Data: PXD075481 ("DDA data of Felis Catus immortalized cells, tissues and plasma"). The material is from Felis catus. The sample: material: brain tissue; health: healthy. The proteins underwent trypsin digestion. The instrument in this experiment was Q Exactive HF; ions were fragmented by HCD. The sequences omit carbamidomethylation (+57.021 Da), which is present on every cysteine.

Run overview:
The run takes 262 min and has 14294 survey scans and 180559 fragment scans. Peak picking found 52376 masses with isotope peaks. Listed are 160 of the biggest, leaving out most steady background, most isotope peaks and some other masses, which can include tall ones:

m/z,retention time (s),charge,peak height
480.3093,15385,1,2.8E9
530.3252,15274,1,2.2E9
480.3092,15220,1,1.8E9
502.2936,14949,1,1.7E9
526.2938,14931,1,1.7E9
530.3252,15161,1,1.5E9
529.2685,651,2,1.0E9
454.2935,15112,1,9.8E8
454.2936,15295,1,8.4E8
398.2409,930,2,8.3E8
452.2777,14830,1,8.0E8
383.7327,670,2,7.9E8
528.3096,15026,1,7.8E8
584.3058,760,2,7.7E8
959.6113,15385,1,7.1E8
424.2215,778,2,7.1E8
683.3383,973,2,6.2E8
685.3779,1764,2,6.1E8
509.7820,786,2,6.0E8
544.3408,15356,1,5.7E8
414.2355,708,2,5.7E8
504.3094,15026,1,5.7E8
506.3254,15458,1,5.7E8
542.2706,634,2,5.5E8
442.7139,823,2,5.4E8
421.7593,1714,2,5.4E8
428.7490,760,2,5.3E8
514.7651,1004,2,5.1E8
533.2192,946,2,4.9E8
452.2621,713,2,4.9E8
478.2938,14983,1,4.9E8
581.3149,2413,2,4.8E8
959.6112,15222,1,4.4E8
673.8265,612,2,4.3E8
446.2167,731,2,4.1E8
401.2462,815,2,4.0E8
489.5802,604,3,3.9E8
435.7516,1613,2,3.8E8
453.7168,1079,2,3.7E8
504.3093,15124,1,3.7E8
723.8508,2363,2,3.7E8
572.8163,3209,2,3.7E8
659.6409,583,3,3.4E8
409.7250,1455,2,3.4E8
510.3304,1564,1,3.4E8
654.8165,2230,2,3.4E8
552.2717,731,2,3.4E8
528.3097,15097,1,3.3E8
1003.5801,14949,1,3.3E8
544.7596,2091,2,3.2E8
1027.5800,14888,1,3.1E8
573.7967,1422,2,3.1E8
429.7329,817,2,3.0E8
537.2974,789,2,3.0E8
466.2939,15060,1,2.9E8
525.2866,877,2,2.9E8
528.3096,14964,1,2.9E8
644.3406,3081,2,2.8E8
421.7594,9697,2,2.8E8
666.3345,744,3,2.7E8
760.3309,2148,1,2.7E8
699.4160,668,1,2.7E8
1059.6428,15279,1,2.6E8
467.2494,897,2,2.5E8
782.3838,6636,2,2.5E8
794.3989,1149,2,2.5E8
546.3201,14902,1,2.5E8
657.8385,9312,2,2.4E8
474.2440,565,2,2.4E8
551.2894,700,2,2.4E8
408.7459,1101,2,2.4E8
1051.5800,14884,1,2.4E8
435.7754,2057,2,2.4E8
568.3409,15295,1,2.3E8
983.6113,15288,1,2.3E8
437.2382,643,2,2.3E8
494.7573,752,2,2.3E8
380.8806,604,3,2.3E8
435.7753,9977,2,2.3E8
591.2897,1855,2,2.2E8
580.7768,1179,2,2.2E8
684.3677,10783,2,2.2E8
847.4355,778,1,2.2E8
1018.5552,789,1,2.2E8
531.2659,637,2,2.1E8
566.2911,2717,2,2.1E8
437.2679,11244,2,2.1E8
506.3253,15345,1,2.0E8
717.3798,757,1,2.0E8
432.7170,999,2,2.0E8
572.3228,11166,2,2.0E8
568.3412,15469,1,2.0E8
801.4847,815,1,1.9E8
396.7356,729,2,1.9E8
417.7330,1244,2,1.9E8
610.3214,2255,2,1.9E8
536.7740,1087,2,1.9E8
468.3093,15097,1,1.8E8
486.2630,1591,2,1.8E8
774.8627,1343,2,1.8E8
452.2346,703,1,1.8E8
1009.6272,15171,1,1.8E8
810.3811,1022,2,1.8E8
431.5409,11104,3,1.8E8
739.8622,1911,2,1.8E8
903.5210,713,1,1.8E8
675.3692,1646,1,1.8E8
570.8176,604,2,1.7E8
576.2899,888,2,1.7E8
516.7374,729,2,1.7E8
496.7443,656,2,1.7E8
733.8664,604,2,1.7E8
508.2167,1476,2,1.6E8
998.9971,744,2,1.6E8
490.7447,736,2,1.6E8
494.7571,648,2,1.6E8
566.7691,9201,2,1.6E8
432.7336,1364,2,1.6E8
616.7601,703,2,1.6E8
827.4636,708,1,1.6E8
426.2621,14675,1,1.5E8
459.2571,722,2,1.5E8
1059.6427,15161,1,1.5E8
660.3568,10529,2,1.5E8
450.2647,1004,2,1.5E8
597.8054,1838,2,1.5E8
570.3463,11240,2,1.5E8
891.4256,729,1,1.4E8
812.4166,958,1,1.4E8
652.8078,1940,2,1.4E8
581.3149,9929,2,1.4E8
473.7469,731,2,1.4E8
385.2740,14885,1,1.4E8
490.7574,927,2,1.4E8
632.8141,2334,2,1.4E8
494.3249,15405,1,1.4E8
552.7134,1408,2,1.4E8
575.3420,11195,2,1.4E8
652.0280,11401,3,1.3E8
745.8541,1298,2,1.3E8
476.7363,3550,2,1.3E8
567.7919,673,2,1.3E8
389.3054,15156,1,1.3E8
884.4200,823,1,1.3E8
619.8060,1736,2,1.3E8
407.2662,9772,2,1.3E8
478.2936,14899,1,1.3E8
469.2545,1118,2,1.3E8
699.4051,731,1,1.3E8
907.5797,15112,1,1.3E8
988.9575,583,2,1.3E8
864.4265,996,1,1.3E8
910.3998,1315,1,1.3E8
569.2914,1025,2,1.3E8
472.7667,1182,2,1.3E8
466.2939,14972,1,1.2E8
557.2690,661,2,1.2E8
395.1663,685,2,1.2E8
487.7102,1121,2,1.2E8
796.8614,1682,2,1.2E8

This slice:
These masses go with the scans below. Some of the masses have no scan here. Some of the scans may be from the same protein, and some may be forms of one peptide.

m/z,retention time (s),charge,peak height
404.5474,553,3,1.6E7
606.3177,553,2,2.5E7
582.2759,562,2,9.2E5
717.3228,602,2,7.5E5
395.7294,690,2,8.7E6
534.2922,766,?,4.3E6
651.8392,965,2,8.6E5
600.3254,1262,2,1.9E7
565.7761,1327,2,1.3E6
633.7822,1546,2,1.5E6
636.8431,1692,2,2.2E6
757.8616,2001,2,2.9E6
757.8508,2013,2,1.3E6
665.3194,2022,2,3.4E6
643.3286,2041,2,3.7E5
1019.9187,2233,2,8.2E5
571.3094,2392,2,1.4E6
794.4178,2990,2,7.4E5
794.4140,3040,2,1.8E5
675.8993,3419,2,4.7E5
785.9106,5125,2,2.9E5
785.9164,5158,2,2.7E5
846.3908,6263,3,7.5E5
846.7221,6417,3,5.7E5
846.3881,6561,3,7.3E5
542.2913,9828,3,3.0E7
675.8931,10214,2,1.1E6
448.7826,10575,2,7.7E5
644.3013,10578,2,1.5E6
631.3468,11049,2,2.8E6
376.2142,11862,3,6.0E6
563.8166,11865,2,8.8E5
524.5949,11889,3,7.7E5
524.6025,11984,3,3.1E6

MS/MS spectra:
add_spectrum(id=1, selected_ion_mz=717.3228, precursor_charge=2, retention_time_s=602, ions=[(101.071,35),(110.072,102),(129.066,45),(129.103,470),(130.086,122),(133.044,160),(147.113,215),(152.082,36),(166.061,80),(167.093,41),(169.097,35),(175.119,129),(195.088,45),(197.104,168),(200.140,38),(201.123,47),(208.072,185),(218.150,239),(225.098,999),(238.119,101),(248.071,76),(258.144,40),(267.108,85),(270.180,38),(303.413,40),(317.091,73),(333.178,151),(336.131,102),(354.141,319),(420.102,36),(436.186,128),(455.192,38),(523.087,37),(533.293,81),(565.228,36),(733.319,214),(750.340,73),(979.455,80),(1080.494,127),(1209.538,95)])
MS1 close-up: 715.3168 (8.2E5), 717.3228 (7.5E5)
Likeliest peptide: SHETGTAGCSIDAK 99%
Fragment ions: 101.07 = internal-AG-CO, 110.07 = Imm-H, 129.07 = internal-AG, 129.10 = y1-H2O, 130.09 = y1-NH3, 133.04 = Imm-C(cam), 147.11 = y1, 197.10 = a2, 200.14 = y2-H2O, 201.12 = y2-NH3, 218.15 = y2, 225.10 = b2, 248.07 = internal-CS, 267.11 = internal-HE, 333.18 = y3, 336.13 = b3-H2O, 354.14 = b3, 455.19 = b4, 533.29 = y5, 733.32 = y7-NH3, 750.34 = y7, 979.46 = y10, 1080.49 = y11, 1209.54 = y12

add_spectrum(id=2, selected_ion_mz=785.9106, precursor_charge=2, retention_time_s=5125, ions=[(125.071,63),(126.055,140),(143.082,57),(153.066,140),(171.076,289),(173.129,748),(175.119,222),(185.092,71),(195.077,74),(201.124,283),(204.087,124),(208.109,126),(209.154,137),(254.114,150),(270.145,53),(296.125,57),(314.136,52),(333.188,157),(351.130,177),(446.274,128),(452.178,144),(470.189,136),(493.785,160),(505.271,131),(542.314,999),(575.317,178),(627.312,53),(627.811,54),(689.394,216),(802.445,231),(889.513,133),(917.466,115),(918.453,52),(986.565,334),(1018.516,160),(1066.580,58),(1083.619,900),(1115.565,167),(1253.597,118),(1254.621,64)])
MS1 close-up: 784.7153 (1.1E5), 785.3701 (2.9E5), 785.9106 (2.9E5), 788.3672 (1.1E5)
Likeliest peptide: [Gln->pyro-Glu]-QTSSTPPSLALTAASR 90%
Fragment ions: 143.08 = internal-AA, 173.13 = internal-SL-CO, 175.12 = y1, 185.09 = a2, 195.08 = b2-H2O, 201.12 = internal-SL, 333.19 = y3, 470.19 = b5-H2O, 493.79 = y10++, 505.27 = y5, 542.31 = y11++, 689.39 = y7, 889.51 = y9, 986.57 = y10, 1066.58 = y11-NH3, 1083.62 = y11

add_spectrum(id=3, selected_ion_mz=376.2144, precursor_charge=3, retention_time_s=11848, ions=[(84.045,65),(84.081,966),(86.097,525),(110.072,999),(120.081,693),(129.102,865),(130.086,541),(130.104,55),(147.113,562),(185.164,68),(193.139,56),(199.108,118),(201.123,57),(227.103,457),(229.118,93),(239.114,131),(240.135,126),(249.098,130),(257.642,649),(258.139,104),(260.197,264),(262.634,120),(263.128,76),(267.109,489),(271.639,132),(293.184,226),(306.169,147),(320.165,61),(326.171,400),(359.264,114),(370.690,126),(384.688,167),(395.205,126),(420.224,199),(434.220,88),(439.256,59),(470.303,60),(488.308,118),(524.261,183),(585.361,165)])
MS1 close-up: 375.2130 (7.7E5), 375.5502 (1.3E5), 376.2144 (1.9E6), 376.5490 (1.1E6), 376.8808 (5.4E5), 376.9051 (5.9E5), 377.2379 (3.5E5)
Likeliest peptide: HEKFPEVLK 99%
Fragment ions: 84.05 = Imm-E-H2O, 84.08 = Imm-K-NH3, 86.10 = Imm-L/I, 110.07 = Imm-H, 120.08 = Imm-F, 129.10 = y1-H2O, 130.09 = y1-NH3, 130.10 = y1-H2O 13C, 147.11 = y1, 199.11 = internal-PE-CO, 201.12 = internal-EV-CO, 227.10 = internal-PE, 229.12 = internal-EV, 239.11 = a2, 249.10 = b2-H2O, 260.20 = y2, 262.63 = b4-H2O++, 263.13 = b4-NH3++, 267.11 = b2, 271.64 = b4++, 293.18 = y5++, 320.17 = b5++, 326.17 = internal-PEV, 359.26 = y3, 384.69 = b6++, 395.21 = b3, 434.22 = b7++, 439.26 = internal-PEVL, 470.30 = y4-H2O, 488.31 = y4, 524.26 = b4-H2O, 585.36 = y5

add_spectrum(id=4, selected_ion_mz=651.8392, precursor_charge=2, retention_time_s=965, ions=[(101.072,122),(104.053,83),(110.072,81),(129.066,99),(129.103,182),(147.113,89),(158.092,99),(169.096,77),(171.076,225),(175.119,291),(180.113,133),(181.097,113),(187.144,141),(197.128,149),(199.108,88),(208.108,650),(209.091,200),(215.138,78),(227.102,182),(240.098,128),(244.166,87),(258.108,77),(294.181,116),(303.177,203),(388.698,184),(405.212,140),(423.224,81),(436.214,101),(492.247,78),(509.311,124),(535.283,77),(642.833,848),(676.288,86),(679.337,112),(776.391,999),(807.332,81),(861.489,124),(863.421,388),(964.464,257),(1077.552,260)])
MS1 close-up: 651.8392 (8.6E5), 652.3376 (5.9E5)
Likeliest peptide: QPLTSPGSVSSSR 99%
Fragment ions: 101.07 = a1, 158.09 = y1-NH3, 175.12 = y1, 187.14 = internal-LT-CO, 197.13 = internal-LT-H2O, 208.11 = b2-H2O, 209.09 = b2-NH3, 215.14 = internal-LT, 388.70 = y8++, 423.22 = b4-NH3, 436.21 = y4, 535.28 = y5, 642.83 = p-H2O++, 679.34 = y7, 776.39 = y8, 863.42 = y9, 964.46 = y10, 1077.55 = y11

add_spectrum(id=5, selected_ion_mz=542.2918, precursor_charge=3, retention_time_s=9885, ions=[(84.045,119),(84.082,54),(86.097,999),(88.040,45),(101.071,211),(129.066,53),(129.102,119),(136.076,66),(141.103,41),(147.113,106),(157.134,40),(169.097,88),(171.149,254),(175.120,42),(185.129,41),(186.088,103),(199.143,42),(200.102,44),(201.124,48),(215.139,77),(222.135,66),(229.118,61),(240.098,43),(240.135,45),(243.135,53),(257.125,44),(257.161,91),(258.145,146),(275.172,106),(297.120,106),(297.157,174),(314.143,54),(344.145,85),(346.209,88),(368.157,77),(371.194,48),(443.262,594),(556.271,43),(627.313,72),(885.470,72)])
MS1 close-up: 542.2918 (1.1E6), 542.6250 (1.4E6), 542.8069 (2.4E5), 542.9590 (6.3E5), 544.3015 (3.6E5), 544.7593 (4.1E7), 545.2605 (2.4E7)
Likeliest peptide: LEQGQAIDDLVPAQK 99%
Fragment ions: 84.05 = Imm-E-H2O, 84.08 = Imm-K-NH3, 86.10 = Imm-L/I, 88.04 = Imm-D, 101.07 = Imm-Q, 129.10 = y1-H2O, 141.10 = internal-PA-CO, 147.11 = y1, 157.13 = internal-AI-CO, 169.10 = internal-PA, 185.13 = internal-AI, 186.09 = internal-QG, 200.10 = internal-QA, 201.12 = internal-ID-CO, 215.14 = a2, 222.14 = y4++, 229.12 = internal-ID, 243.14 = b2, 257.13 = internal-GQA, 257.16 = y2-H2O, 258.15 = y2-NH3, 275.17 = y2, 297.16 = internal-PAQ, 344.15 = internal-IDD, 346.21 = y3, 371.19 = b3, 443.26 = y4, 556.27 = b5, 627.31 = b6, 885.47 = y8

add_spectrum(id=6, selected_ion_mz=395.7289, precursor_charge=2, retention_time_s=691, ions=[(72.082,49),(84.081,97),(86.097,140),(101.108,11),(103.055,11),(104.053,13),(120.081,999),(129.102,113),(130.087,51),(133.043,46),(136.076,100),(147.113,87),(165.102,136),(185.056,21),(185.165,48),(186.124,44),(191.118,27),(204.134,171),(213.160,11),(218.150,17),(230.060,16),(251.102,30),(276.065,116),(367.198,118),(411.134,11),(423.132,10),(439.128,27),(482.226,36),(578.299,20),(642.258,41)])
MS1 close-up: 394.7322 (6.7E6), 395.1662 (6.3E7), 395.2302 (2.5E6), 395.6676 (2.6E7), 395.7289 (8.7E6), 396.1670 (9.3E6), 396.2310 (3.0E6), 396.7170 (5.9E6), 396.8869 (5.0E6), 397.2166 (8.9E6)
Likeliest peptide: IVMSAAAK 90%
Fragment ions: 72.08 = Imm-V, 84.08 = Imm-K-NH3, 86.10 = Imm-L/I, 101.11 = Imm-K, 104.05 = Imm-M, 129.10 = y1-H2O, 130.09 = y1-NH3, 147.11 = y1, 185.17 = a2, 213.16 = b2, 218.15 = y2, 578.30 = y6

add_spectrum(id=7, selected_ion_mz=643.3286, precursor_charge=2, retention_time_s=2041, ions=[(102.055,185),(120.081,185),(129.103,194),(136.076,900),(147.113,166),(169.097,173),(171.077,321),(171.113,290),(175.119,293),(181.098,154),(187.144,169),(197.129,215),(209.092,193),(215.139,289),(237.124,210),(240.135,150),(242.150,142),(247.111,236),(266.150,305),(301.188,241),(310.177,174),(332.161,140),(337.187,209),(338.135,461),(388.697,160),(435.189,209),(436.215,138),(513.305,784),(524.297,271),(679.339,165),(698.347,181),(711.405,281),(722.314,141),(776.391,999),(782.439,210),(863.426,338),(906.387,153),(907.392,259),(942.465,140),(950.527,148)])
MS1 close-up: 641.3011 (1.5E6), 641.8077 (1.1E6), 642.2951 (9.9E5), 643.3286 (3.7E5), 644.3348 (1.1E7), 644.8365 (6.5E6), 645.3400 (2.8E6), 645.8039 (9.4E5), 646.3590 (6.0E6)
Relative to scan 4, this peptide measures about 17.02 Da lighter. Recurring here: that scan's y1, y4, y7, y8, y8++ and y9.
Likeliest peptide: [Gln->pyro-Glu]-QPLTSPGSVSSSR 99%
Fragment ions: 175.12 = y1, 181.10 = a2, 209.09 = b2, 332.16 = y3-NH3, 388.70 = y8++, 436.22 = y4, 679.34 = y7, 776.39 = y8, 863.43 = y9

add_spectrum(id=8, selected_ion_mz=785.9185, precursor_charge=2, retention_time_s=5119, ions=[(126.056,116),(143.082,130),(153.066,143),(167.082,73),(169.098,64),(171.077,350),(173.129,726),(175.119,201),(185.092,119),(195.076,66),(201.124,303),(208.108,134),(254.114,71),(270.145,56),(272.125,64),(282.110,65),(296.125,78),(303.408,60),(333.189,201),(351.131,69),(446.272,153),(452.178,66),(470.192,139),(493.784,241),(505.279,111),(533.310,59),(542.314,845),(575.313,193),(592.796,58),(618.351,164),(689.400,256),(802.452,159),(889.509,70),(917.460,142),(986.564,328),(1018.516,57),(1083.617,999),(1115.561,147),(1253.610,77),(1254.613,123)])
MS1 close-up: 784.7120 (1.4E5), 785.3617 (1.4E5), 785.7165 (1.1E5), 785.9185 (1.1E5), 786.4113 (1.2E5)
The same precursor as scan 2 and at about the same time. The peaks in common include scan 2's y3, y5, y7, y9, y10, y10++, y11 and y11++.
Likeliest peptide: [Gln->pyro-Glu]-QTSSTPPSLALTAASR 99%
Fragment ions: 143.08 = internal-AA, 173.13 = internal-SL-CO, 175.12 = y1, 185.09 = a2, 195.08 = b2-H2O, 201.12 = internal-SL, 272.13 = a3, 282.11 = b3-H2O, 333.19 = y3, 470.19 = b5-H2O, 493.78 = y10++, 505.28 = y5, 533.31 = y11-H2O++, 542.31 = y11++, 618.35 = y6, 689.40 = y7, 889.51 = y9, 986.56 = y10, 1083.62 = y11

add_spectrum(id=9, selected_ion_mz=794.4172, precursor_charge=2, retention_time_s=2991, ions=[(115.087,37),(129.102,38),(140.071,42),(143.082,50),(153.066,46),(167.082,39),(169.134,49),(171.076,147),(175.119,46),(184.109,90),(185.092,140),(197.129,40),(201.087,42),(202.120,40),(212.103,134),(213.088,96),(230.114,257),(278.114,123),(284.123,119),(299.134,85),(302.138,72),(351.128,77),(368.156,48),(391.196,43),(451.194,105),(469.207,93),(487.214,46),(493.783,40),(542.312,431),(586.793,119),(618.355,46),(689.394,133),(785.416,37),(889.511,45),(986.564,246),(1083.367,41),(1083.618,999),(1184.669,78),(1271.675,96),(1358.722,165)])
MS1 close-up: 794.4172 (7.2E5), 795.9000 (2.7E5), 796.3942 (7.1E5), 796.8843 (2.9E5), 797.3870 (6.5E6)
Relative to scan 8, the neutral mass is about 17.00 Da heavier. Recurring here: that scan's y1, y6, y7, y9, y10, y10++, y11 and y11++.
Likeliest peptide: QTSSTPPSLALTAASR 99%
Fragment ions: 115.09 = internal-AA-CO, 143.08 = internal-AA, 167.08 = internal-PS-H2O, 175.12 = y1, 185.09 = internal-PS, 202.12 = a2, 212.10 = b2-H2O, 213.09 = b2-NH3, 230.11 = b2, 299.13 = b3-H2O, 487.21 = b5-H2O, 493.78 = y10++, 542.31 = y11++, 618.36 = y6, 689.39 = y7, 785.42 = p-H2O++, 889.51 = y9, 986.56 = y10, 1083.62 = y11, 1184.67 = y12, 1271.68 = y13, 1358.72 = y14

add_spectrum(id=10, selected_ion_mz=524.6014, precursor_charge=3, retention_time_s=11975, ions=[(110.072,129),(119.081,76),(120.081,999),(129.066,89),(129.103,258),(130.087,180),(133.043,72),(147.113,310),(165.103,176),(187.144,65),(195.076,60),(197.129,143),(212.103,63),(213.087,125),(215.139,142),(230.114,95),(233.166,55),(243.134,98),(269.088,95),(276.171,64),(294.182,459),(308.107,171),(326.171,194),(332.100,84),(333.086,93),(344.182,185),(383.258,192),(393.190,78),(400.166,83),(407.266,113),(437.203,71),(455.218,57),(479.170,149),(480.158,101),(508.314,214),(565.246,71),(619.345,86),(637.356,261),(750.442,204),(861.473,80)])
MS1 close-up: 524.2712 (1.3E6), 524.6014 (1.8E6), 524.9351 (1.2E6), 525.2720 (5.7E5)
Likeliest peptide: FCN[Deamidated]GLTQIETLFK 60%; alternatively FCNGLTQIETLFK via the M+1 peak 30%
A deamidated peptide is hard to tell from a heavier isotope of the unmodified one.
Fragment ions (best match): 120.08 = Imm-F, 129.10 = y1-H2O, 130.09 = y1-NH3, 133.04 = Imm-C(cam), 147.11 = y1, 187.14 = internal-LT-CO, 197.13 = internal-LT-H2O, 212.10 = internal-TQ-H2O, 215.14 = internal-LT, 230.11 = internal-TQ, 243.13 = internal-IE, 276.17 = y2-H2O, 294.18 = y2, 308.11 = b2, 326.17 = internal-IET-H2O, 333.09 = internal-CN[Deamidated]G, 344.18 = internal-IET, 407.27 = y3, 480.16 = b4, 508.31 = y4, 619.35 = y5-H2O, 637.36 = y5, 750.44 = y6, 861.47 = y7-NH3

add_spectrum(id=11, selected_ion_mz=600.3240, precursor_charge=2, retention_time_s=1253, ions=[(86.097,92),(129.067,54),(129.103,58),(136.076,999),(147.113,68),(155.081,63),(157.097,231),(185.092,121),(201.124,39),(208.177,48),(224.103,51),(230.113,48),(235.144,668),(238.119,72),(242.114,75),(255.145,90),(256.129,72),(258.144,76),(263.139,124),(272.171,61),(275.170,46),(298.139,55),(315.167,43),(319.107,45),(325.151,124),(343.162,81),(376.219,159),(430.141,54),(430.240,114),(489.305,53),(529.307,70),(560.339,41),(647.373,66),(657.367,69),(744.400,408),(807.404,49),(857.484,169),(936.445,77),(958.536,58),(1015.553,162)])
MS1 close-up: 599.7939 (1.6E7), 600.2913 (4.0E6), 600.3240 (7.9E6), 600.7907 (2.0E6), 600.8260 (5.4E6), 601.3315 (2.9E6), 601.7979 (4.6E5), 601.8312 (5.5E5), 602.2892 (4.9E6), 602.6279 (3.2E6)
Likeliest peptide: SPGTISQVSAPR 99%
Fragment ions: 86.10 = Imm-L/I, 157.10 = a2, 185.09 = b2, 224.10 = b3-H2O, 238.12 = internal-PGT-H2O, 242.11 = b3, 255.15 = y2-NH3, 256.13 = internal-PGT, 258.14 = internal-VSA, 272.17 = y2, 315.17 = a4, 325.15 = b4-H2O, 343.16 = b4, 430.24 = y4, 529.31 = y5, 657.37 = y6, 744.40 = y7, 857.48 = y8, 958.54 = y9, 1015.55 = y10
Probably co-isolated: YVECSALTQK, 2+, precursor 599.79. Ions: 147.11 = y1, 263.14 = b2, 275.17 = y2, 376.22 = y3, 489.31 = y4, 560.34 = y5, 647.37 = y6, 807.40 = y7, 936.45 = y8

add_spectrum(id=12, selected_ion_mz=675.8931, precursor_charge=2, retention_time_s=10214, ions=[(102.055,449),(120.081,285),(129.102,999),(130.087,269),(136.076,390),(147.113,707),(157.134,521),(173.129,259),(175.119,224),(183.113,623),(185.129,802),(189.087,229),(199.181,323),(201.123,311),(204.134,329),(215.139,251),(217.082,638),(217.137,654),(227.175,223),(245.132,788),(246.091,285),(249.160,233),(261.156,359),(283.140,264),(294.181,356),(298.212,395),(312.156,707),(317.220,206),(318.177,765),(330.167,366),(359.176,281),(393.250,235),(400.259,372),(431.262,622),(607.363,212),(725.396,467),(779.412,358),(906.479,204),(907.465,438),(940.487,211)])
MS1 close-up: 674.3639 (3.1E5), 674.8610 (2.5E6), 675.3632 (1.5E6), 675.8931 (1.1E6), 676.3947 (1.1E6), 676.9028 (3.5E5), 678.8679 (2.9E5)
Likeliest peptide: ALILNTPNNPVGK 99%
Fragment ions: 129.10 = y1-H2O, 130.09 = y1-NH3, 147.11 = y1, 157.13 = a2, 185.13 = b2, 204.13 = y2, 298.21 = b3, 400.26 = y4, 725.40 = y7, 940.49 = y9

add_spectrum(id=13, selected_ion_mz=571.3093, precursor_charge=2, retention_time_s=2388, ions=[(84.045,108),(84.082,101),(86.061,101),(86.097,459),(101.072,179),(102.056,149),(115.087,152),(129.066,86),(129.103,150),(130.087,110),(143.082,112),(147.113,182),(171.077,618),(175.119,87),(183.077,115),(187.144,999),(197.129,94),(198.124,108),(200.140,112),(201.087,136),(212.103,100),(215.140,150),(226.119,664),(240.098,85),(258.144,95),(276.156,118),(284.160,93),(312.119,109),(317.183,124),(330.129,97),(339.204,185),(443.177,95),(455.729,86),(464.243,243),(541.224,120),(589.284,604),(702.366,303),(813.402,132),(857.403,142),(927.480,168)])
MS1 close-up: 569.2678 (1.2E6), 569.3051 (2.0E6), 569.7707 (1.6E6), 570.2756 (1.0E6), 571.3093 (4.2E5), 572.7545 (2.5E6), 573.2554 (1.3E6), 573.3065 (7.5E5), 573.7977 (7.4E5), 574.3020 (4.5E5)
Likeliest peptide: TLPQLPSEEK 99%
Fragment ions: 84.05 = Imm-E-H2O, 84.08 = Imm-K-NH3, 86.10 = Imm-L/I, 101.07 = Imm-Q, 102.06 = Imm-E, 129.10 = y1-H2O, 130.09 = y1-NH3, 147.11 = y1, 187.14 = a2, 197.13 = b2-H2O, 198.12 = internal-PQ-CO, 215.14 = b2, 226.12 = internal-PQ, 258.14 = y2-H2O, 276.16 = y2, 339.20 = internal-LPQ, 443.18 = internal-PSEE, 455.73 = y8-NH3++, 464.24 = y8++, 589.28 = y5, 702.37 = y6, 813.40 = y7-NH3, 927.48 = y8

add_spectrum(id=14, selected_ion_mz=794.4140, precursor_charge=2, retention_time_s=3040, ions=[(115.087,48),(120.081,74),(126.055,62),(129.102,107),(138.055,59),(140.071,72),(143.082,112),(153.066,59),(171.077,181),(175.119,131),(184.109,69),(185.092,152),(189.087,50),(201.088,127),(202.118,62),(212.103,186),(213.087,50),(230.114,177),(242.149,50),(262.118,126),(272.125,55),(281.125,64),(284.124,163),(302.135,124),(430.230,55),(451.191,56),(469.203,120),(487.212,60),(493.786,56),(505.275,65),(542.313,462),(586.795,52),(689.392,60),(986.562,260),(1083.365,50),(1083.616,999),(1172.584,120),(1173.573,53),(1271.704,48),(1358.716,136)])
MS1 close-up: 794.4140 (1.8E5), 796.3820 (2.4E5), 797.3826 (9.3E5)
Same precursor as scan 9. The peaks in common include that scan's b2, y1, y7, y10, y10++, y11, y11++ and y14.
Likeliest peptide: QTSSTPPSLALTAASR 90%
Fragment ions: 115.09 = internal-AA-CO, 143.08 = internal-AA, 171.08 = internal-TS-H2O, 175.12 = y1, 185.09 = internal-PS, 189.09 = internal-TS, 202.12 = a2, 212.10 = b2-H2O, 213.09 = b2-NH3, 230.11 = b2, 487.21 = b5-H2O, 493.79 = y10++, 505.28 = y5, 542.31 = y11++, 689.39 = y7, 986.56 = y10, 1083.62 = y11, 1271.70 = y13, 1358.72 = y14

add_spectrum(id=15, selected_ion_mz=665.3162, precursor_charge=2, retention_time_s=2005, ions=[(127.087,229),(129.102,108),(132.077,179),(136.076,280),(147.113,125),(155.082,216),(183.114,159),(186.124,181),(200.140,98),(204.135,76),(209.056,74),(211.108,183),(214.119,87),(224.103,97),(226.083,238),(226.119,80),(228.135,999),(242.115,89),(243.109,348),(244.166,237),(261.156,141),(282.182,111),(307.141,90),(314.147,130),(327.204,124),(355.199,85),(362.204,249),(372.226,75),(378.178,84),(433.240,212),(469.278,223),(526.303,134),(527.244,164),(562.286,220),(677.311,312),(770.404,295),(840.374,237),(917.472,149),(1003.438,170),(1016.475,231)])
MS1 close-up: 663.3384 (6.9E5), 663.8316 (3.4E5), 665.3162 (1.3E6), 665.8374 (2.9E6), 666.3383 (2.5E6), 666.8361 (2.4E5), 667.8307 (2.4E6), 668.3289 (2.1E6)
Likeliest peptide: NQAPMMMGPPQK 99%
Fragment ions: 129.10 = y1-H2O, 147.11 = y1, 226.08 = b2-NH3, 243.11 = b2, 314.15 = b3, 355.20 = y3-NH3, 372.23 = y3, 469.28 = y4, 526.30 = y5, 1016.48 = y9

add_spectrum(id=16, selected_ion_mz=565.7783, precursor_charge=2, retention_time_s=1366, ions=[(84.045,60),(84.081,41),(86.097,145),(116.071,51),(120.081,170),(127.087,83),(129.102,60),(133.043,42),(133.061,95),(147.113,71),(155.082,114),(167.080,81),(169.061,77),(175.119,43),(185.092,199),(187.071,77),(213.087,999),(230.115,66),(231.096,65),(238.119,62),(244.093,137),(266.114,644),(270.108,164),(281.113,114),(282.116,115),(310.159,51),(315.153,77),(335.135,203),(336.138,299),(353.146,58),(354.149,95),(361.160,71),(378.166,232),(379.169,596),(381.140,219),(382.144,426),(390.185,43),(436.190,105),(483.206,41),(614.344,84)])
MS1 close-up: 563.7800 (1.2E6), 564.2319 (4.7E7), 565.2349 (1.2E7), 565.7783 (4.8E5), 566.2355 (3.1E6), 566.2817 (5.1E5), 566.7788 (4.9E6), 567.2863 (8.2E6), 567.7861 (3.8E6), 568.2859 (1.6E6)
Likeliest peptide: DQICPEIQK 65%; alternatively something else 35%
Fragment ions: 84.05 = Imm-E-H2O, 84.08 = Imm-K-NH3, 86.10 = Imm-L/I, 129.10 = y1-H2O, 133.04 = Imm-C(cam), 147.11 = y1, 244.09 = b2, 614.34 = y5

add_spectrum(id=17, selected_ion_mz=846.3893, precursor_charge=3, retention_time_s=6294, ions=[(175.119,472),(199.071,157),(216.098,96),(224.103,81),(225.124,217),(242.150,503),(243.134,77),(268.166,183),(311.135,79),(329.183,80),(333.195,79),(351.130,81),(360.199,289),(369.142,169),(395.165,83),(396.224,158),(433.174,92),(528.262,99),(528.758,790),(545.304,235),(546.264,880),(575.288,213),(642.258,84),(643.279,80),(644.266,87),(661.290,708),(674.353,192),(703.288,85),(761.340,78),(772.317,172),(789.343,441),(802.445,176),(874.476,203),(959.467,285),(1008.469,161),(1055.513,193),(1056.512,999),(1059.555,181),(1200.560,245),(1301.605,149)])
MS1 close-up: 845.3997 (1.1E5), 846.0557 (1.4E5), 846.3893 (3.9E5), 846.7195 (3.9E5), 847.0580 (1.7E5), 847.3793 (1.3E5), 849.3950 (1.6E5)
Likeliest peptide: LQSTDFSPSGSETGSPGLQN[Deamidated]GEGQR 90%
Fragment ions: 175.12 = y1, 216.10 = internal-QS, 225.12 = b2-NH3, 242.15 = b2, 268.17 = internal-PGL, 329.18 = b3, 360.20 = y3, 396.22 = internal-PGLQ, 528.76 = y10++, 546.26 = y5, 643.28 = y6-H2O, 644.27 = y6-NH3, 661.29 = y6, 761.34 = b7-H2O, 772.32 = y7-NH3, 789.34 = y7, 1056.51 = y10, 1200.56 = y12, 1301.61 = y13

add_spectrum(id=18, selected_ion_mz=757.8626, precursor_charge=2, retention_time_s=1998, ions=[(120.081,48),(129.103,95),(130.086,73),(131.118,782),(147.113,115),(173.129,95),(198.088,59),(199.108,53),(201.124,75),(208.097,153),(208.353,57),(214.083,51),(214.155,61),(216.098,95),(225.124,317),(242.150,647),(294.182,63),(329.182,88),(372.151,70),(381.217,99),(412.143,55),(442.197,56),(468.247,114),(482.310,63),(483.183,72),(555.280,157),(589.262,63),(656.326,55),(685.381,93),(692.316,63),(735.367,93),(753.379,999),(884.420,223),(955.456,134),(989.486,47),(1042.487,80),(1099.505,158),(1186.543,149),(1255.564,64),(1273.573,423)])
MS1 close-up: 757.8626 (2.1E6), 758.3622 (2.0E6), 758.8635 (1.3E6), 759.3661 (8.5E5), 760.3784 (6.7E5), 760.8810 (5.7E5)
Likeliest peptide: LQSSGSAMPTSSSFK 99%
Fragment ions: 120.08 = Imm-F, 129.10 = y1-H2O, 130.09 = y1-NH3, 147.11 = y1, 198.09 = internal-QS-H2O, 199.11 = internal-PT, 214.16 = a2, 216.10 = internal-QS, 225.12 = b2-NH3, 242.15 = b2, 294.18 = y2, 329.18 = b3, 381.22 = y3, 468.25 = y4, 555.28 = y5, 656.33 = y6, 692.32 = y14-H2O++, 735.37 = y7-H2O, 753.38 = y7, 884.42 = y8, 955.46 = y9, 1042.49 = y10, 1099.51 = y11, 1186.54 = y12, 1255.56 = y13-H2O, 1273.57 = y13

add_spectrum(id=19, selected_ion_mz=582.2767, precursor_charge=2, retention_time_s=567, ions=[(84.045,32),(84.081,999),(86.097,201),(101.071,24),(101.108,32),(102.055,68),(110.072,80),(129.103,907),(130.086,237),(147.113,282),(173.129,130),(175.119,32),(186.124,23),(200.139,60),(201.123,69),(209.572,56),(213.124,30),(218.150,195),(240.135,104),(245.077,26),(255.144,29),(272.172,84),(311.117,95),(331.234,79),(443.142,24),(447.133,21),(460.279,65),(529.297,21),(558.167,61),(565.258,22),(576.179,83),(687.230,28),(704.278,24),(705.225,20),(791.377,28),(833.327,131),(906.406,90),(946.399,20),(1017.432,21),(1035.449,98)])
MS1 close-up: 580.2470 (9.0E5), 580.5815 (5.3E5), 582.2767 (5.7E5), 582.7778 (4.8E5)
Likeliest peptide: KEDTDDEIAK 99%
Fragment ions: 84.05 = Imm-E-H2O, 84.08 = Imm-K-NH3, 86.10 = Imm-L/I, 101.11 = a1, 102.06 = Imm-E, 129.10 = y1-H2O, 130.09 = y1-NH3, 147.11 = y1, 200.14 = y2-H2O, 201.12 = y2-NH3, 218.15 = y2, 240.14 = b2-H2O, 331.23 = y3, 447.13 = internal-DTDD, 460.28 = y4, 704.28 = b6, 791.38 = y7, 906.41 = y8, 946.40 = b8, 1017.43 = b9, 1035.45 = y9

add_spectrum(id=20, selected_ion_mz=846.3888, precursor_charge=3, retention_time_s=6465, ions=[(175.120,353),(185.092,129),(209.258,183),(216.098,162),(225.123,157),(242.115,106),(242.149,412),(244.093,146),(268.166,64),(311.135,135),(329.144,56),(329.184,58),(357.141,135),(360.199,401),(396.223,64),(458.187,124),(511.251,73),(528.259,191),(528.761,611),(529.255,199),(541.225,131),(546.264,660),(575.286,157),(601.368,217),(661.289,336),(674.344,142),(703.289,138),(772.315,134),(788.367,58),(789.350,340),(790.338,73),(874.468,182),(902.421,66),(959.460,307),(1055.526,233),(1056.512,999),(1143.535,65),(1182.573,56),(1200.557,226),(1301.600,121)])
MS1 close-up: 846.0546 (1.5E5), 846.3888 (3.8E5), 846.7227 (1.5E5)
Same precursor as scan 17, but 3 min later. Shared peaks include scan 17's y3, y5, y6, y7, y10, y10++, y12 and y13.
Likeliest peptide: LQSTDFSPSGSETGSPGLQN[Deamidated]GEGQR 99%
Fragment ions: 175.12 = y1, 185.09 = internal-SP, 216.10 = internal-QS, 225.12 = b2-NH3, 242.12 = internal-PSG, 242.15 = b2, 244.09 = internal-QN[Deamidated], 268.17 = internal-PGL, 329.14 = internal-SPSG, 329.18 = b3, 360.20 = y3, 396.22 = internal-PGLQ, 458.19 = internal-PSGSE, 511.25 = internal-PGLQN[Deamidated], 528.26 = y5-H2O, 528.76 = y10++, 546.26 = y5, 661.29 = y6, 772.32 = y7-NH3, 789.35 = y7, 902.42 = y8, 959.46 = y9, 1056.51 = y10, 1143.54 = y11, 1182.57 = y12-H2O, 1200.56 = y12, 1301.60 = y13

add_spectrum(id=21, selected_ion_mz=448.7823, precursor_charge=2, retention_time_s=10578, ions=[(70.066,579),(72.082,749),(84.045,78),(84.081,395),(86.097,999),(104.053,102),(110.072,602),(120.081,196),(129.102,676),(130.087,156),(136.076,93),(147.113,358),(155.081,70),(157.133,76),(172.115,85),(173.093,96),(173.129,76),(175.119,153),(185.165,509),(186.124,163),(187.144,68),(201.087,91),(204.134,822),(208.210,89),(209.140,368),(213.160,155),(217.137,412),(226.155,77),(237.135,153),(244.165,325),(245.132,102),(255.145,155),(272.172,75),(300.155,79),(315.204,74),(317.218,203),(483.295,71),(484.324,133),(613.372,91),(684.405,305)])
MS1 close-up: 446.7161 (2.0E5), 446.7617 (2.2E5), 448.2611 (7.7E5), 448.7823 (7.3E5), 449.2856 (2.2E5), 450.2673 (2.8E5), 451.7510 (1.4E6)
Likeliest peptide: VLAEVLPR 99%
Fragment ions: 70.07 = Imm-P, 72.08 = Imm-V, 84.05 = Imm-E-H2O, 86.10 = Imm-L/I, 175.12 = y1, 185.17 = a2, 213.16 = b2, 255.15 = y2-NH3, 272.17 = y2, 300.16 = internal-AEV, 484.32 = y4, 613.37 = y5, 684.41 = y6

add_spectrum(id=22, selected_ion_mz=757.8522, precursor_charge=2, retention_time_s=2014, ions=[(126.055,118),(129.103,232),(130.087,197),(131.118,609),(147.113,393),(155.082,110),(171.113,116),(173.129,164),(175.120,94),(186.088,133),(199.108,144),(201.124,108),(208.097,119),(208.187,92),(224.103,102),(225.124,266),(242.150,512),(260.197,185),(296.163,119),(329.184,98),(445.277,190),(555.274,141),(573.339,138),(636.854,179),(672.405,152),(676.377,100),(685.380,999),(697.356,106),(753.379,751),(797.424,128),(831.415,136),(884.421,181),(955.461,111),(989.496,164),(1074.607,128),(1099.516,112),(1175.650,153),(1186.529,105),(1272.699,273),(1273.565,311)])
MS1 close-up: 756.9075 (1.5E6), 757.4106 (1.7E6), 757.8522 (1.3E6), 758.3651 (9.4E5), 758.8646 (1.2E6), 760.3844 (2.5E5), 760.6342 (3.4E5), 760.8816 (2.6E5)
Same precursor as scan 18 and at about the same time. Shared peaks include scan 18's y1, y5, y7, y8, y9, y11, y12 and y13.
Likeliest peptide: LQSSGSAMPTSSSFK 90%
Fragment ions: 129.10 = y1-H2O, 130.09 = y1-NH3, 147.11 = y1, 225.12 = b2-NH3, 242.15 = b2, 329.18 = b3, 555.27 = y5, 753.38 = y7, 884.42 = y8, 955.46 = y9, 1099.52 = y11, 1186.53 = y12, 1273.57 = y13

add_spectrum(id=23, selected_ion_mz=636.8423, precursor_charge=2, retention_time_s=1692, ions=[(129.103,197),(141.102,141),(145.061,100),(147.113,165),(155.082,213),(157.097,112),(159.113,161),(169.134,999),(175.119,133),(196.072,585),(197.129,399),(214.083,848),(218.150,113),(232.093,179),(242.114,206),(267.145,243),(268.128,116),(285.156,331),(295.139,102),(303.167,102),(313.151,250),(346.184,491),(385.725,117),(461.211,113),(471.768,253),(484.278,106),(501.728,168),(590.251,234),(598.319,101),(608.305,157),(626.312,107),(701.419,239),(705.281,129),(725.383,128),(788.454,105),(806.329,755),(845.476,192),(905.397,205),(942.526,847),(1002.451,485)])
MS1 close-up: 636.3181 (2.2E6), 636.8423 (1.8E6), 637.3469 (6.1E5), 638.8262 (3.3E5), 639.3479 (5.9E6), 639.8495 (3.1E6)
Likeliest peptide: GSSVPGSPSSIVAK 99%
Fragment ions: 129.10 = y1-H2O, 145.06 = b2, 147.11 = y1, 214.08 = b3-H2O, 218.15 = y2, 232.09 = b3, 242.11 = internal-PGS, 313.15 = b4-H2O, 385.73 = y8-H2O++, 471.77 = y10++, 484.28 = internal-PSSIV, 701.42 = y7, 788.45 = y8, 845.48 = y9, 942.53 = y10

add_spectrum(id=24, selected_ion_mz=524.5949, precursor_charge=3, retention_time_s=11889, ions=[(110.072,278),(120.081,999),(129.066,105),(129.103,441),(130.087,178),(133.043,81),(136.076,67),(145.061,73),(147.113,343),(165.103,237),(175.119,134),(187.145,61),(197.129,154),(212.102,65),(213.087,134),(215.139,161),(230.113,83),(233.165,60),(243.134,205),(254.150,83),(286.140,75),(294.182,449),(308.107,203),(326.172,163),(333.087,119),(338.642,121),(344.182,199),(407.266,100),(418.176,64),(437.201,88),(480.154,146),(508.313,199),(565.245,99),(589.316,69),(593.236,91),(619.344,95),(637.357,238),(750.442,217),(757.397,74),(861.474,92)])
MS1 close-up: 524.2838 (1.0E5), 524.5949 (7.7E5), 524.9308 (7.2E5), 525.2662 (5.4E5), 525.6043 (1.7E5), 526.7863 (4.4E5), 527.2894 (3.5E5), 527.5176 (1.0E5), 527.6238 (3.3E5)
Likeliest peptide: FCN[Deamidated]GLTQIETLFK 95%
Fragment ions: 120.08 = Imm-F, 129.10 = y1-H2O, 130.09 = y1-NH3, 133.04 = Imm-C(cam), 147.11 = y1, 187.15 = internal-LT-CO, 197.13 = internal-LT-H2O, 212.10 = internal-TQ-H2O, 215.14 = internal-LT, 230.11 = internal-TQ, 243.13 = internal-IE, 286.14 = internal-N[Deamidated]GL, 294.18 = y2, 308.11 = b2, 326.17 = internal-IET-H2O, 333.09 = internal-CN[Deamidated]G, 344.18 = internal-IET, 407.27 = y3, 480.15 = b4, 508.31 = y4, 565.25 = a5, 593.24 = b5, 619.34 = y5-H2O, 637.36 = y5, 750.44 = y6, 861.47 = y7-NH3

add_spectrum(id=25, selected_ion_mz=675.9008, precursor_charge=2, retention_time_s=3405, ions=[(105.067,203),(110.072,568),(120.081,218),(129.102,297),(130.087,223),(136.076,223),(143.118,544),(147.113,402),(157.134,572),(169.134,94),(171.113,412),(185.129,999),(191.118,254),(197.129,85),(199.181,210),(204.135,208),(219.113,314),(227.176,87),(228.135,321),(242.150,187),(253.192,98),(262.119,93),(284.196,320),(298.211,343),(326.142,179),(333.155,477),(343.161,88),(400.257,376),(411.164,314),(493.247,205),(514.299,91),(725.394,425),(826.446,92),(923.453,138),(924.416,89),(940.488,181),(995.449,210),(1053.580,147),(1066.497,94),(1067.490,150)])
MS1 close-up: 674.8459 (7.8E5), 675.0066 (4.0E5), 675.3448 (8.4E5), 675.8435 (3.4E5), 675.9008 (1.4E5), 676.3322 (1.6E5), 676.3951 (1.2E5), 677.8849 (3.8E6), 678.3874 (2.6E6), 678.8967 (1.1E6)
The same precursor as scan 12, but 113 min earlier. Recurring here: that scan's b2, b3, y1, y2, y4, y7 and y9.
Likeliest peptide: ALILNTPNNPVGK 99%
Fragment ions: 129.10 = y1-H2O, 130.09 = y1-NH3, 147.11 = y1, 157.13 = a2, 185.13 = b2, 204.14 = y2, 298.21 = b3, 400.26 = y4, 514.30 = y5, 725.39 = y7, 826.45 = y8, 923.45 = y9-NH3, 940.49 = y9, 1053.58 = y10

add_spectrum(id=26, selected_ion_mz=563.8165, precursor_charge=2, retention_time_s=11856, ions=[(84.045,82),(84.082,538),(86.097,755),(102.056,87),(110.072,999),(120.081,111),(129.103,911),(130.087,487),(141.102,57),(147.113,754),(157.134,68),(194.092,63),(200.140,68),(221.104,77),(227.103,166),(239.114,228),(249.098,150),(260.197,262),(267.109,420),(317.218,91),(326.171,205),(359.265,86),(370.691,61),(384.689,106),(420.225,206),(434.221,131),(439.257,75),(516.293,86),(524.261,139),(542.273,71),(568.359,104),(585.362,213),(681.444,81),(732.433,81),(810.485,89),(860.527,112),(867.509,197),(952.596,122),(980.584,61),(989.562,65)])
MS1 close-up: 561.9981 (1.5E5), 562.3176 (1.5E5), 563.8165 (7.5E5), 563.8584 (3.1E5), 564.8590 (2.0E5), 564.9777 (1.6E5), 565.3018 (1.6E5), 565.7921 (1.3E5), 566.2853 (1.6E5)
The same neutral mass as scan 3, in a different charge state and at about the same time. Shared peaks include that scan's b2, b6++, b7++, y1, y2, y3 and y5.
Likeliest peptide: HEKFPEVLK 99%
Fragment ions: 84.05 = Imm-E-H2O, 84.08 = Imm-K-NH3, 86.10 = Imm-L/I, 102.06 = Imm-E, 110.07 = Imm-H, 120.08 = Imm-F, 129.10 = y1-H2O, 130.09 = y1-NH3, 147.11 = y1, 227.10 = internal-PE, 239.11 = a2, 249.10 = b2-H2O, 260.20 = y2, 267.11 = b2, 326.17 = internal-PEV, 359.27 = y3, 384.69 = b6++, 434.22 = b7++, 439.26 = internal-PEVL, 524.26 = b4-H2O, 542.27 = b4, 585.36 = y5, 732.43 = y6, 860.53 = y7, 989.56 = y8

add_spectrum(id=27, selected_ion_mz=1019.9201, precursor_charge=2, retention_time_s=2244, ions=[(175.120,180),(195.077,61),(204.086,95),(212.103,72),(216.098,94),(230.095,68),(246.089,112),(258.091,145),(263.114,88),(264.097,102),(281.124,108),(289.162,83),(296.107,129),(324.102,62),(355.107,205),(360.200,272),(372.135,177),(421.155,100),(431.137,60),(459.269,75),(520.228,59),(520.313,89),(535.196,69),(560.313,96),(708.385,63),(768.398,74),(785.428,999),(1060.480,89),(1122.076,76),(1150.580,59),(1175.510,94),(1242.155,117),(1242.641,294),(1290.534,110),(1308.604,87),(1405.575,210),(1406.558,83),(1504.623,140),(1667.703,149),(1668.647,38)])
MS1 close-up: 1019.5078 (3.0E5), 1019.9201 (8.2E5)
Likeliest peptide: NPCYVDDDCDPQTVANR 99%
Fragment ions: 175.12 = y1, 195.08 = b2-NH3, 212.10 = b2, 230.10 = internal-PC-CO, 258.09 = internal-PC, 289.16 = y2, 296.11 = internal-CY-CO, 324.10 = internal-CY, 355.11 = b3-NH3, 360.20 = y3, 372.14 = b3, 421.16 = internal-PCY, 459.27 = y4, 535.20 = b4, 560.31 = y5, 768.40 = y7-NH3, 785.43 = y7, 1060.48 = y9, 1175.51 = y10, 1290.53 = y11, 1405.58 = y12, 1504.62 = y13, 1667.70 = y14

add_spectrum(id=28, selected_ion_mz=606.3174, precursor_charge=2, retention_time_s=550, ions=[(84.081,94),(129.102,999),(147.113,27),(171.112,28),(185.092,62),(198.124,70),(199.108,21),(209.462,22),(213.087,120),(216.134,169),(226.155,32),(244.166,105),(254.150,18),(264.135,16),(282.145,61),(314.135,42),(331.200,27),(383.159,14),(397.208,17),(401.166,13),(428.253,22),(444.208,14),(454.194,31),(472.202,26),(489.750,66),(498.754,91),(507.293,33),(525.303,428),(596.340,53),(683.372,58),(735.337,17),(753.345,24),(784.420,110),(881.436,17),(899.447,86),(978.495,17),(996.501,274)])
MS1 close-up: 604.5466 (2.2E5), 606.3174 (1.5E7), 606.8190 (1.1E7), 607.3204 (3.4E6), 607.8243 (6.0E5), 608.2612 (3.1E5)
Likeliest peptide: SKPDTSAPPSPK 99%
Fragment ions: 84.08 = Imm-K-NH3, 129.10 = y1-H2O, 147.11 = y1, 185.09 = internal-PS, 198.12 = b2-H2O, 199.11 = b2-NH3, 213.09 = internal-PD, 216.13 = b2, 226.16 = y2-H2O, 244.17 = y2, 264.14 = internal-PPS-H2O, 282.15 = internal-PPS, 314.14 = internal-PDT, 331.20 = y3, 401.17 = internal-PDTS, 428.25 = y4, 472.20 = internal-PDTSA, 489.75 = y10-H2O++, 498.75 = y10++, 507.29 = y5-H2O, 525.30 = y5, 596.34 = y6, 683.37 = y7, 784.42 = y8, 881.44 = b9, 899.45 = y9, 978.50 = y10-H2O, 996.50 = y10

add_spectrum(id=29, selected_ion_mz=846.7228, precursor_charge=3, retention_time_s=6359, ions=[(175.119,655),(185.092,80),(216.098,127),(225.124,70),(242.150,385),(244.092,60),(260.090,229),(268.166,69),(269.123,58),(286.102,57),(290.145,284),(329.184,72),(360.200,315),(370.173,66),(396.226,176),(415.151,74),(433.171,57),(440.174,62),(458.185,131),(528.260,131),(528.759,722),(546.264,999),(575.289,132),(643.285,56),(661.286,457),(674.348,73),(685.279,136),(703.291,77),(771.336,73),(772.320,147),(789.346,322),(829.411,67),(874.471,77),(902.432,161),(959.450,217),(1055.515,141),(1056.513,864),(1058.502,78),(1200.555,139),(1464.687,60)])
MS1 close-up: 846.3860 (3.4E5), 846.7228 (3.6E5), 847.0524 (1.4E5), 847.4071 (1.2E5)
Likeliest peptide: LQSTDFSPSGSETGSPGLQN[Deamidated]GEGQR via the M+1 peak 90%
Fragment ions: 175.12 = y1, 185.09 = internal-SP, 216.10 = internal-QS, 225.12 = b2-NH3, 242.15 = b2, 244.09 = internal-QN[Deamidated], 268.17 = internal-PGL, 329.18 = b3, 360.20 = y3, 396.23 = internal-PGLQ, 458.19 = internal-PSGSE, 528.26 = y5-H2O, 528.76 = y10++, 546.26 = y5, 643.29 = y6-H2O, 661.29 = y6, 771.34 = y7-H2O, 772.32 = y7-NH3, 789.35 = y7, 902.43 = y8, 959.45 = y9, 1056.51 = y10, 1200.56 = y12

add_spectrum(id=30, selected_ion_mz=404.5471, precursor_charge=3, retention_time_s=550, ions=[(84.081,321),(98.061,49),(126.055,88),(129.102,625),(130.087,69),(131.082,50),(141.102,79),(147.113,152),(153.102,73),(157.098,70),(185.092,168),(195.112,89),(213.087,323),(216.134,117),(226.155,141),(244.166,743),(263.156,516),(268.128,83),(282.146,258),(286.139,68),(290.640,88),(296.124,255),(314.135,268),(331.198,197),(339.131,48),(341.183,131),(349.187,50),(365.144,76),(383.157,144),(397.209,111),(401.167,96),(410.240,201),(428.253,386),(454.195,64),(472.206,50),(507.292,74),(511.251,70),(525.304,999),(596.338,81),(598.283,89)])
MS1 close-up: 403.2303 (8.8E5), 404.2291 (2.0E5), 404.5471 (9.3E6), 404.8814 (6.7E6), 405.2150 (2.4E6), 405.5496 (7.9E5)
Same neutral mass as scan 28, at another charge and at about the same time. Shared peaks include that scan's b2, y1, y2, y3, y4, y5 and y6.
Likeliest peptide: SKPDTSAPPSPK 99%
Fragment ions: 84.08 = Imm-K-NH3, 129.10 = y1-H2O, 130.09 = y1-NH3, 147.11 = y1, 157.10 = b3++, 185.09 = internal-PS, 195.11 = internal-PP, 213.09 = internal-PD, 216.13 = b2, 226.16 = y2-H2O, 244.17 = y2, 263.16 = y5++, 282.15 = internal-PPS, 296.12 = internal-PDT-H2O, 314.14 = internal-PDT, 331.20 = y3, 341.18 = internal-KPD, 401.17 = internal-PDTS, 410.24 = y4-H2O, 428.25 = y4, 472.21 = internal-PDTSA, 507.29 = y5-H2O, 511.25 = b5-H2O, 525.30 = y5, 596.34 = y6, 598.28 = b6-H2O

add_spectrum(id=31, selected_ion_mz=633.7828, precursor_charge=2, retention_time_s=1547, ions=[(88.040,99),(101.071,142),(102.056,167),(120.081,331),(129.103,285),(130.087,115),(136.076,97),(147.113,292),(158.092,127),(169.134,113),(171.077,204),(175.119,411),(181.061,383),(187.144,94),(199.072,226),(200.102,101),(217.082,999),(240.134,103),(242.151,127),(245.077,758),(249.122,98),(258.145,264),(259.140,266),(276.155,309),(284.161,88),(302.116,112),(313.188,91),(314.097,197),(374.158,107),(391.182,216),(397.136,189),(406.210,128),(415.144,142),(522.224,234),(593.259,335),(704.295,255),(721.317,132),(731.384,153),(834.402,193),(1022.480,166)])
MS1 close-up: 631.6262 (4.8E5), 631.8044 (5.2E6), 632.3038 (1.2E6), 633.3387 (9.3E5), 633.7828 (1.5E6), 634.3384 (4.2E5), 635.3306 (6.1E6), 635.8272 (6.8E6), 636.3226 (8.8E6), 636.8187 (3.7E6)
Likeliest peptide: DESTLQAMDEK 99%
Fragment ions: 88.04 = a1, 101.07 = Imm-Q, 102.06 = Imm-E, 129.10 = y1-H2O, 130.09 = y1-NH3, 147.11 = y1, 200.10 = internal-QA, 217.08 = a2, 242.15 = internal-LQ, 245.08 = b2, 258.15 = y2-H2O, 276.16 = y2, 313.19 = internal-LQA, 314.10 = b3-H2O, 374.16 = y3-NH3, 391.18 = y3, 415.14 = b4-H2O, 522.22 = y4, 593.26 = y5, 704.30 = y6-NH3, 721.32 = y6, 834.40 = y7, 1022.48 = y9

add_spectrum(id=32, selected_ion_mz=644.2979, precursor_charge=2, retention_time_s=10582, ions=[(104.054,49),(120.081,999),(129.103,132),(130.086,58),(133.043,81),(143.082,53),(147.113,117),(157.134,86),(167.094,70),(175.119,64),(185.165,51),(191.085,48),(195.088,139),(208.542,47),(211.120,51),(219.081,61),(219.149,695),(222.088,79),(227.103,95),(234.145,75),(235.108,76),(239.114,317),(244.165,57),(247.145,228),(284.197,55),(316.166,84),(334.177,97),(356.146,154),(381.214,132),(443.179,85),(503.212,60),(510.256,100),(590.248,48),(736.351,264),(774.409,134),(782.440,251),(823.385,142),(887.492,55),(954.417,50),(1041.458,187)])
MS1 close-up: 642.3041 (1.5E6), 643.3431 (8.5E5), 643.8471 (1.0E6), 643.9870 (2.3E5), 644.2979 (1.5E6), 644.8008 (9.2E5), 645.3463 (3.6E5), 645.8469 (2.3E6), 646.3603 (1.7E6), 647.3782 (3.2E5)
Likeliest peptide: VFSMSPEEFSK 99%
Fragment ions: 104.05 = Imm-M, 120.08 = Imm-F, 129.10 = y1-H2O, 130.09 = y1-NH3, 147.11 = y1, 191.09 = internal-SM-CO, 219.08 = internal-SM, 219.15 = a2, 227.10 = internal-PE, 234.15 = y2, 235.11 = internal-FS, 247.15 = b2, 316.17 = b3-H2O, 334.18 = b3, 356.15 = internal-PEE, 381.21 = y3, 443.18 = internal-SPEE, 503.21 = internal-PEEF, 510.26 = y4, 590.25 = internal-PEEFS, 736.35 = y6, 823.39 = y7, 954.42 = y8, 1041.46 = y9

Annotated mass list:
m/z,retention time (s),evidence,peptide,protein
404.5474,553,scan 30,SKPDTSAPPSPK,CANX
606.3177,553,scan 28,SKPDTSAPPSPK,CANX
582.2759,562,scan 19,KEDTDDEIAK,CANX
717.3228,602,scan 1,SHETGTAGCSIDAK,CEP170
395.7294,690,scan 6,IVMSAAAK,ALDH3B2
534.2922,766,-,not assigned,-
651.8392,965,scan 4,QPLTSPGSVSSSR,DMTN
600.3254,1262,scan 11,SPGTISQVSAPR,DMTN
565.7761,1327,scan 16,DQICPEIQK (uncertain),"HECTD4, if the peptide is right"
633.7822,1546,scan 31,DESTLQAMDEK,KYAT1
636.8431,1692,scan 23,GSSVPGSPSSIVAK,DMTN
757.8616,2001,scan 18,LQSSGSAMPTSSSFK,CEP170
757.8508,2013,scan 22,LQSSGSAMPTSSSFK,CEP170
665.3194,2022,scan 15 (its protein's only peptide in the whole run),NQAPMMMGPPQK,DGKG (rests on one peptide)
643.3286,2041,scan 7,[Gln->pyro-Glu]-QPLTSPGSVSSSR,DMTN
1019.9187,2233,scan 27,NPCYVDDDCDPQTVANR,ALDH3B2
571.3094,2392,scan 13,TLPQLPSEEK,CEP170
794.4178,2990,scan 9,QTSSTPPSLALTAASR,CEP170
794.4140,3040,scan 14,QTSSTPPSLALTAASR,CEP170
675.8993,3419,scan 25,ALILNTPNNPVGK,KYAT1
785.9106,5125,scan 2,[Gln->pyro-Glu]-QTSSTPPSLALTAASR,CEP170
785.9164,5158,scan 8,[Gln->pyro-Glu]-QTSSTPPSLALTAASR,CEP170
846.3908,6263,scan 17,LQSTDFSPSGSETGSPGLQN[Deamidated]GEGQR,DMTN
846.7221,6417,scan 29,LQSTDFSPSGSETGSPGLQN[Deamidated]GEGQR via the M+1 peak,DMTN
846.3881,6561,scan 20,LQSTDFSPSGSETGSPGLQN[Deamidated]GEGQR,DMTN
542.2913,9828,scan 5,LEQGQAIDDLVPAQK,CKB
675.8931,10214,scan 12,ALILNTPNNPVGK,KYAT1
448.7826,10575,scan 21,VLAEVLPR,ALDH3B2
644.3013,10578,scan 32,VFSMSPEEFSK,DMTN
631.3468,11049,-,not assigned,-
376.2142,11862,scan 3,HEKFPEVLK,CKB
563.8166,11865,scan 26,HEKFPEVLK,CKB
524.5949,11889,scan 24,FCN[Deamidated]GLTQIETLFK,CKB
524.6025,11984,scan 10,FCN[Deamidated]GLTQIETLFK (uncertain),CKB

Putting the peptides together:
- Scans 1, 2, 8, 9, 13, 14, 18 and 22: 4 peptides of FHA domain-containing protein (CEP170, A0ABI7WYP7). These scans cover residues 204-217, 706-715, 915-930 and 1324-1338 of its 1650 residues.
- Scans 3, 5, 10, 24 and 26: 3 peptides of Creatine kinase B-type (CKB, A0ABI7XC08). These scans cover residues 325-337, 377-385 and 439-453 of its 453 residues.
- Scans 4, 7, 11, 17, 20, 23, 29 and 32: 5 peptides of HP domain-containing protein (DMTN, A0ABI7Z725). These scans cover residues 7-33, 105-116, 301-325 and 379-389 of its 405 residues.
- Scans 6, 21 and 27: 3 peptides of Aldehyde dehydrogenase 3 family member B2 (ALDH3B2, A0ABI7Z153). These scans cover residues 272-279, 318-325 and 338-354 of its 589 residues.
- Scans 12, 25 and 31: 2 peptides of Aminotransferase class I/classII large domain-containing protein (KYAT1, A0ABI8AII4). These scans cover residues 211-223 and 439-449 of its 459 residues.
- Scans 19, 28 and 30: 2 peptides of Calnexin (CANX, A0ABI7ZKC6). These scans cover residues 47-58 and 91-100 of its 553 residues.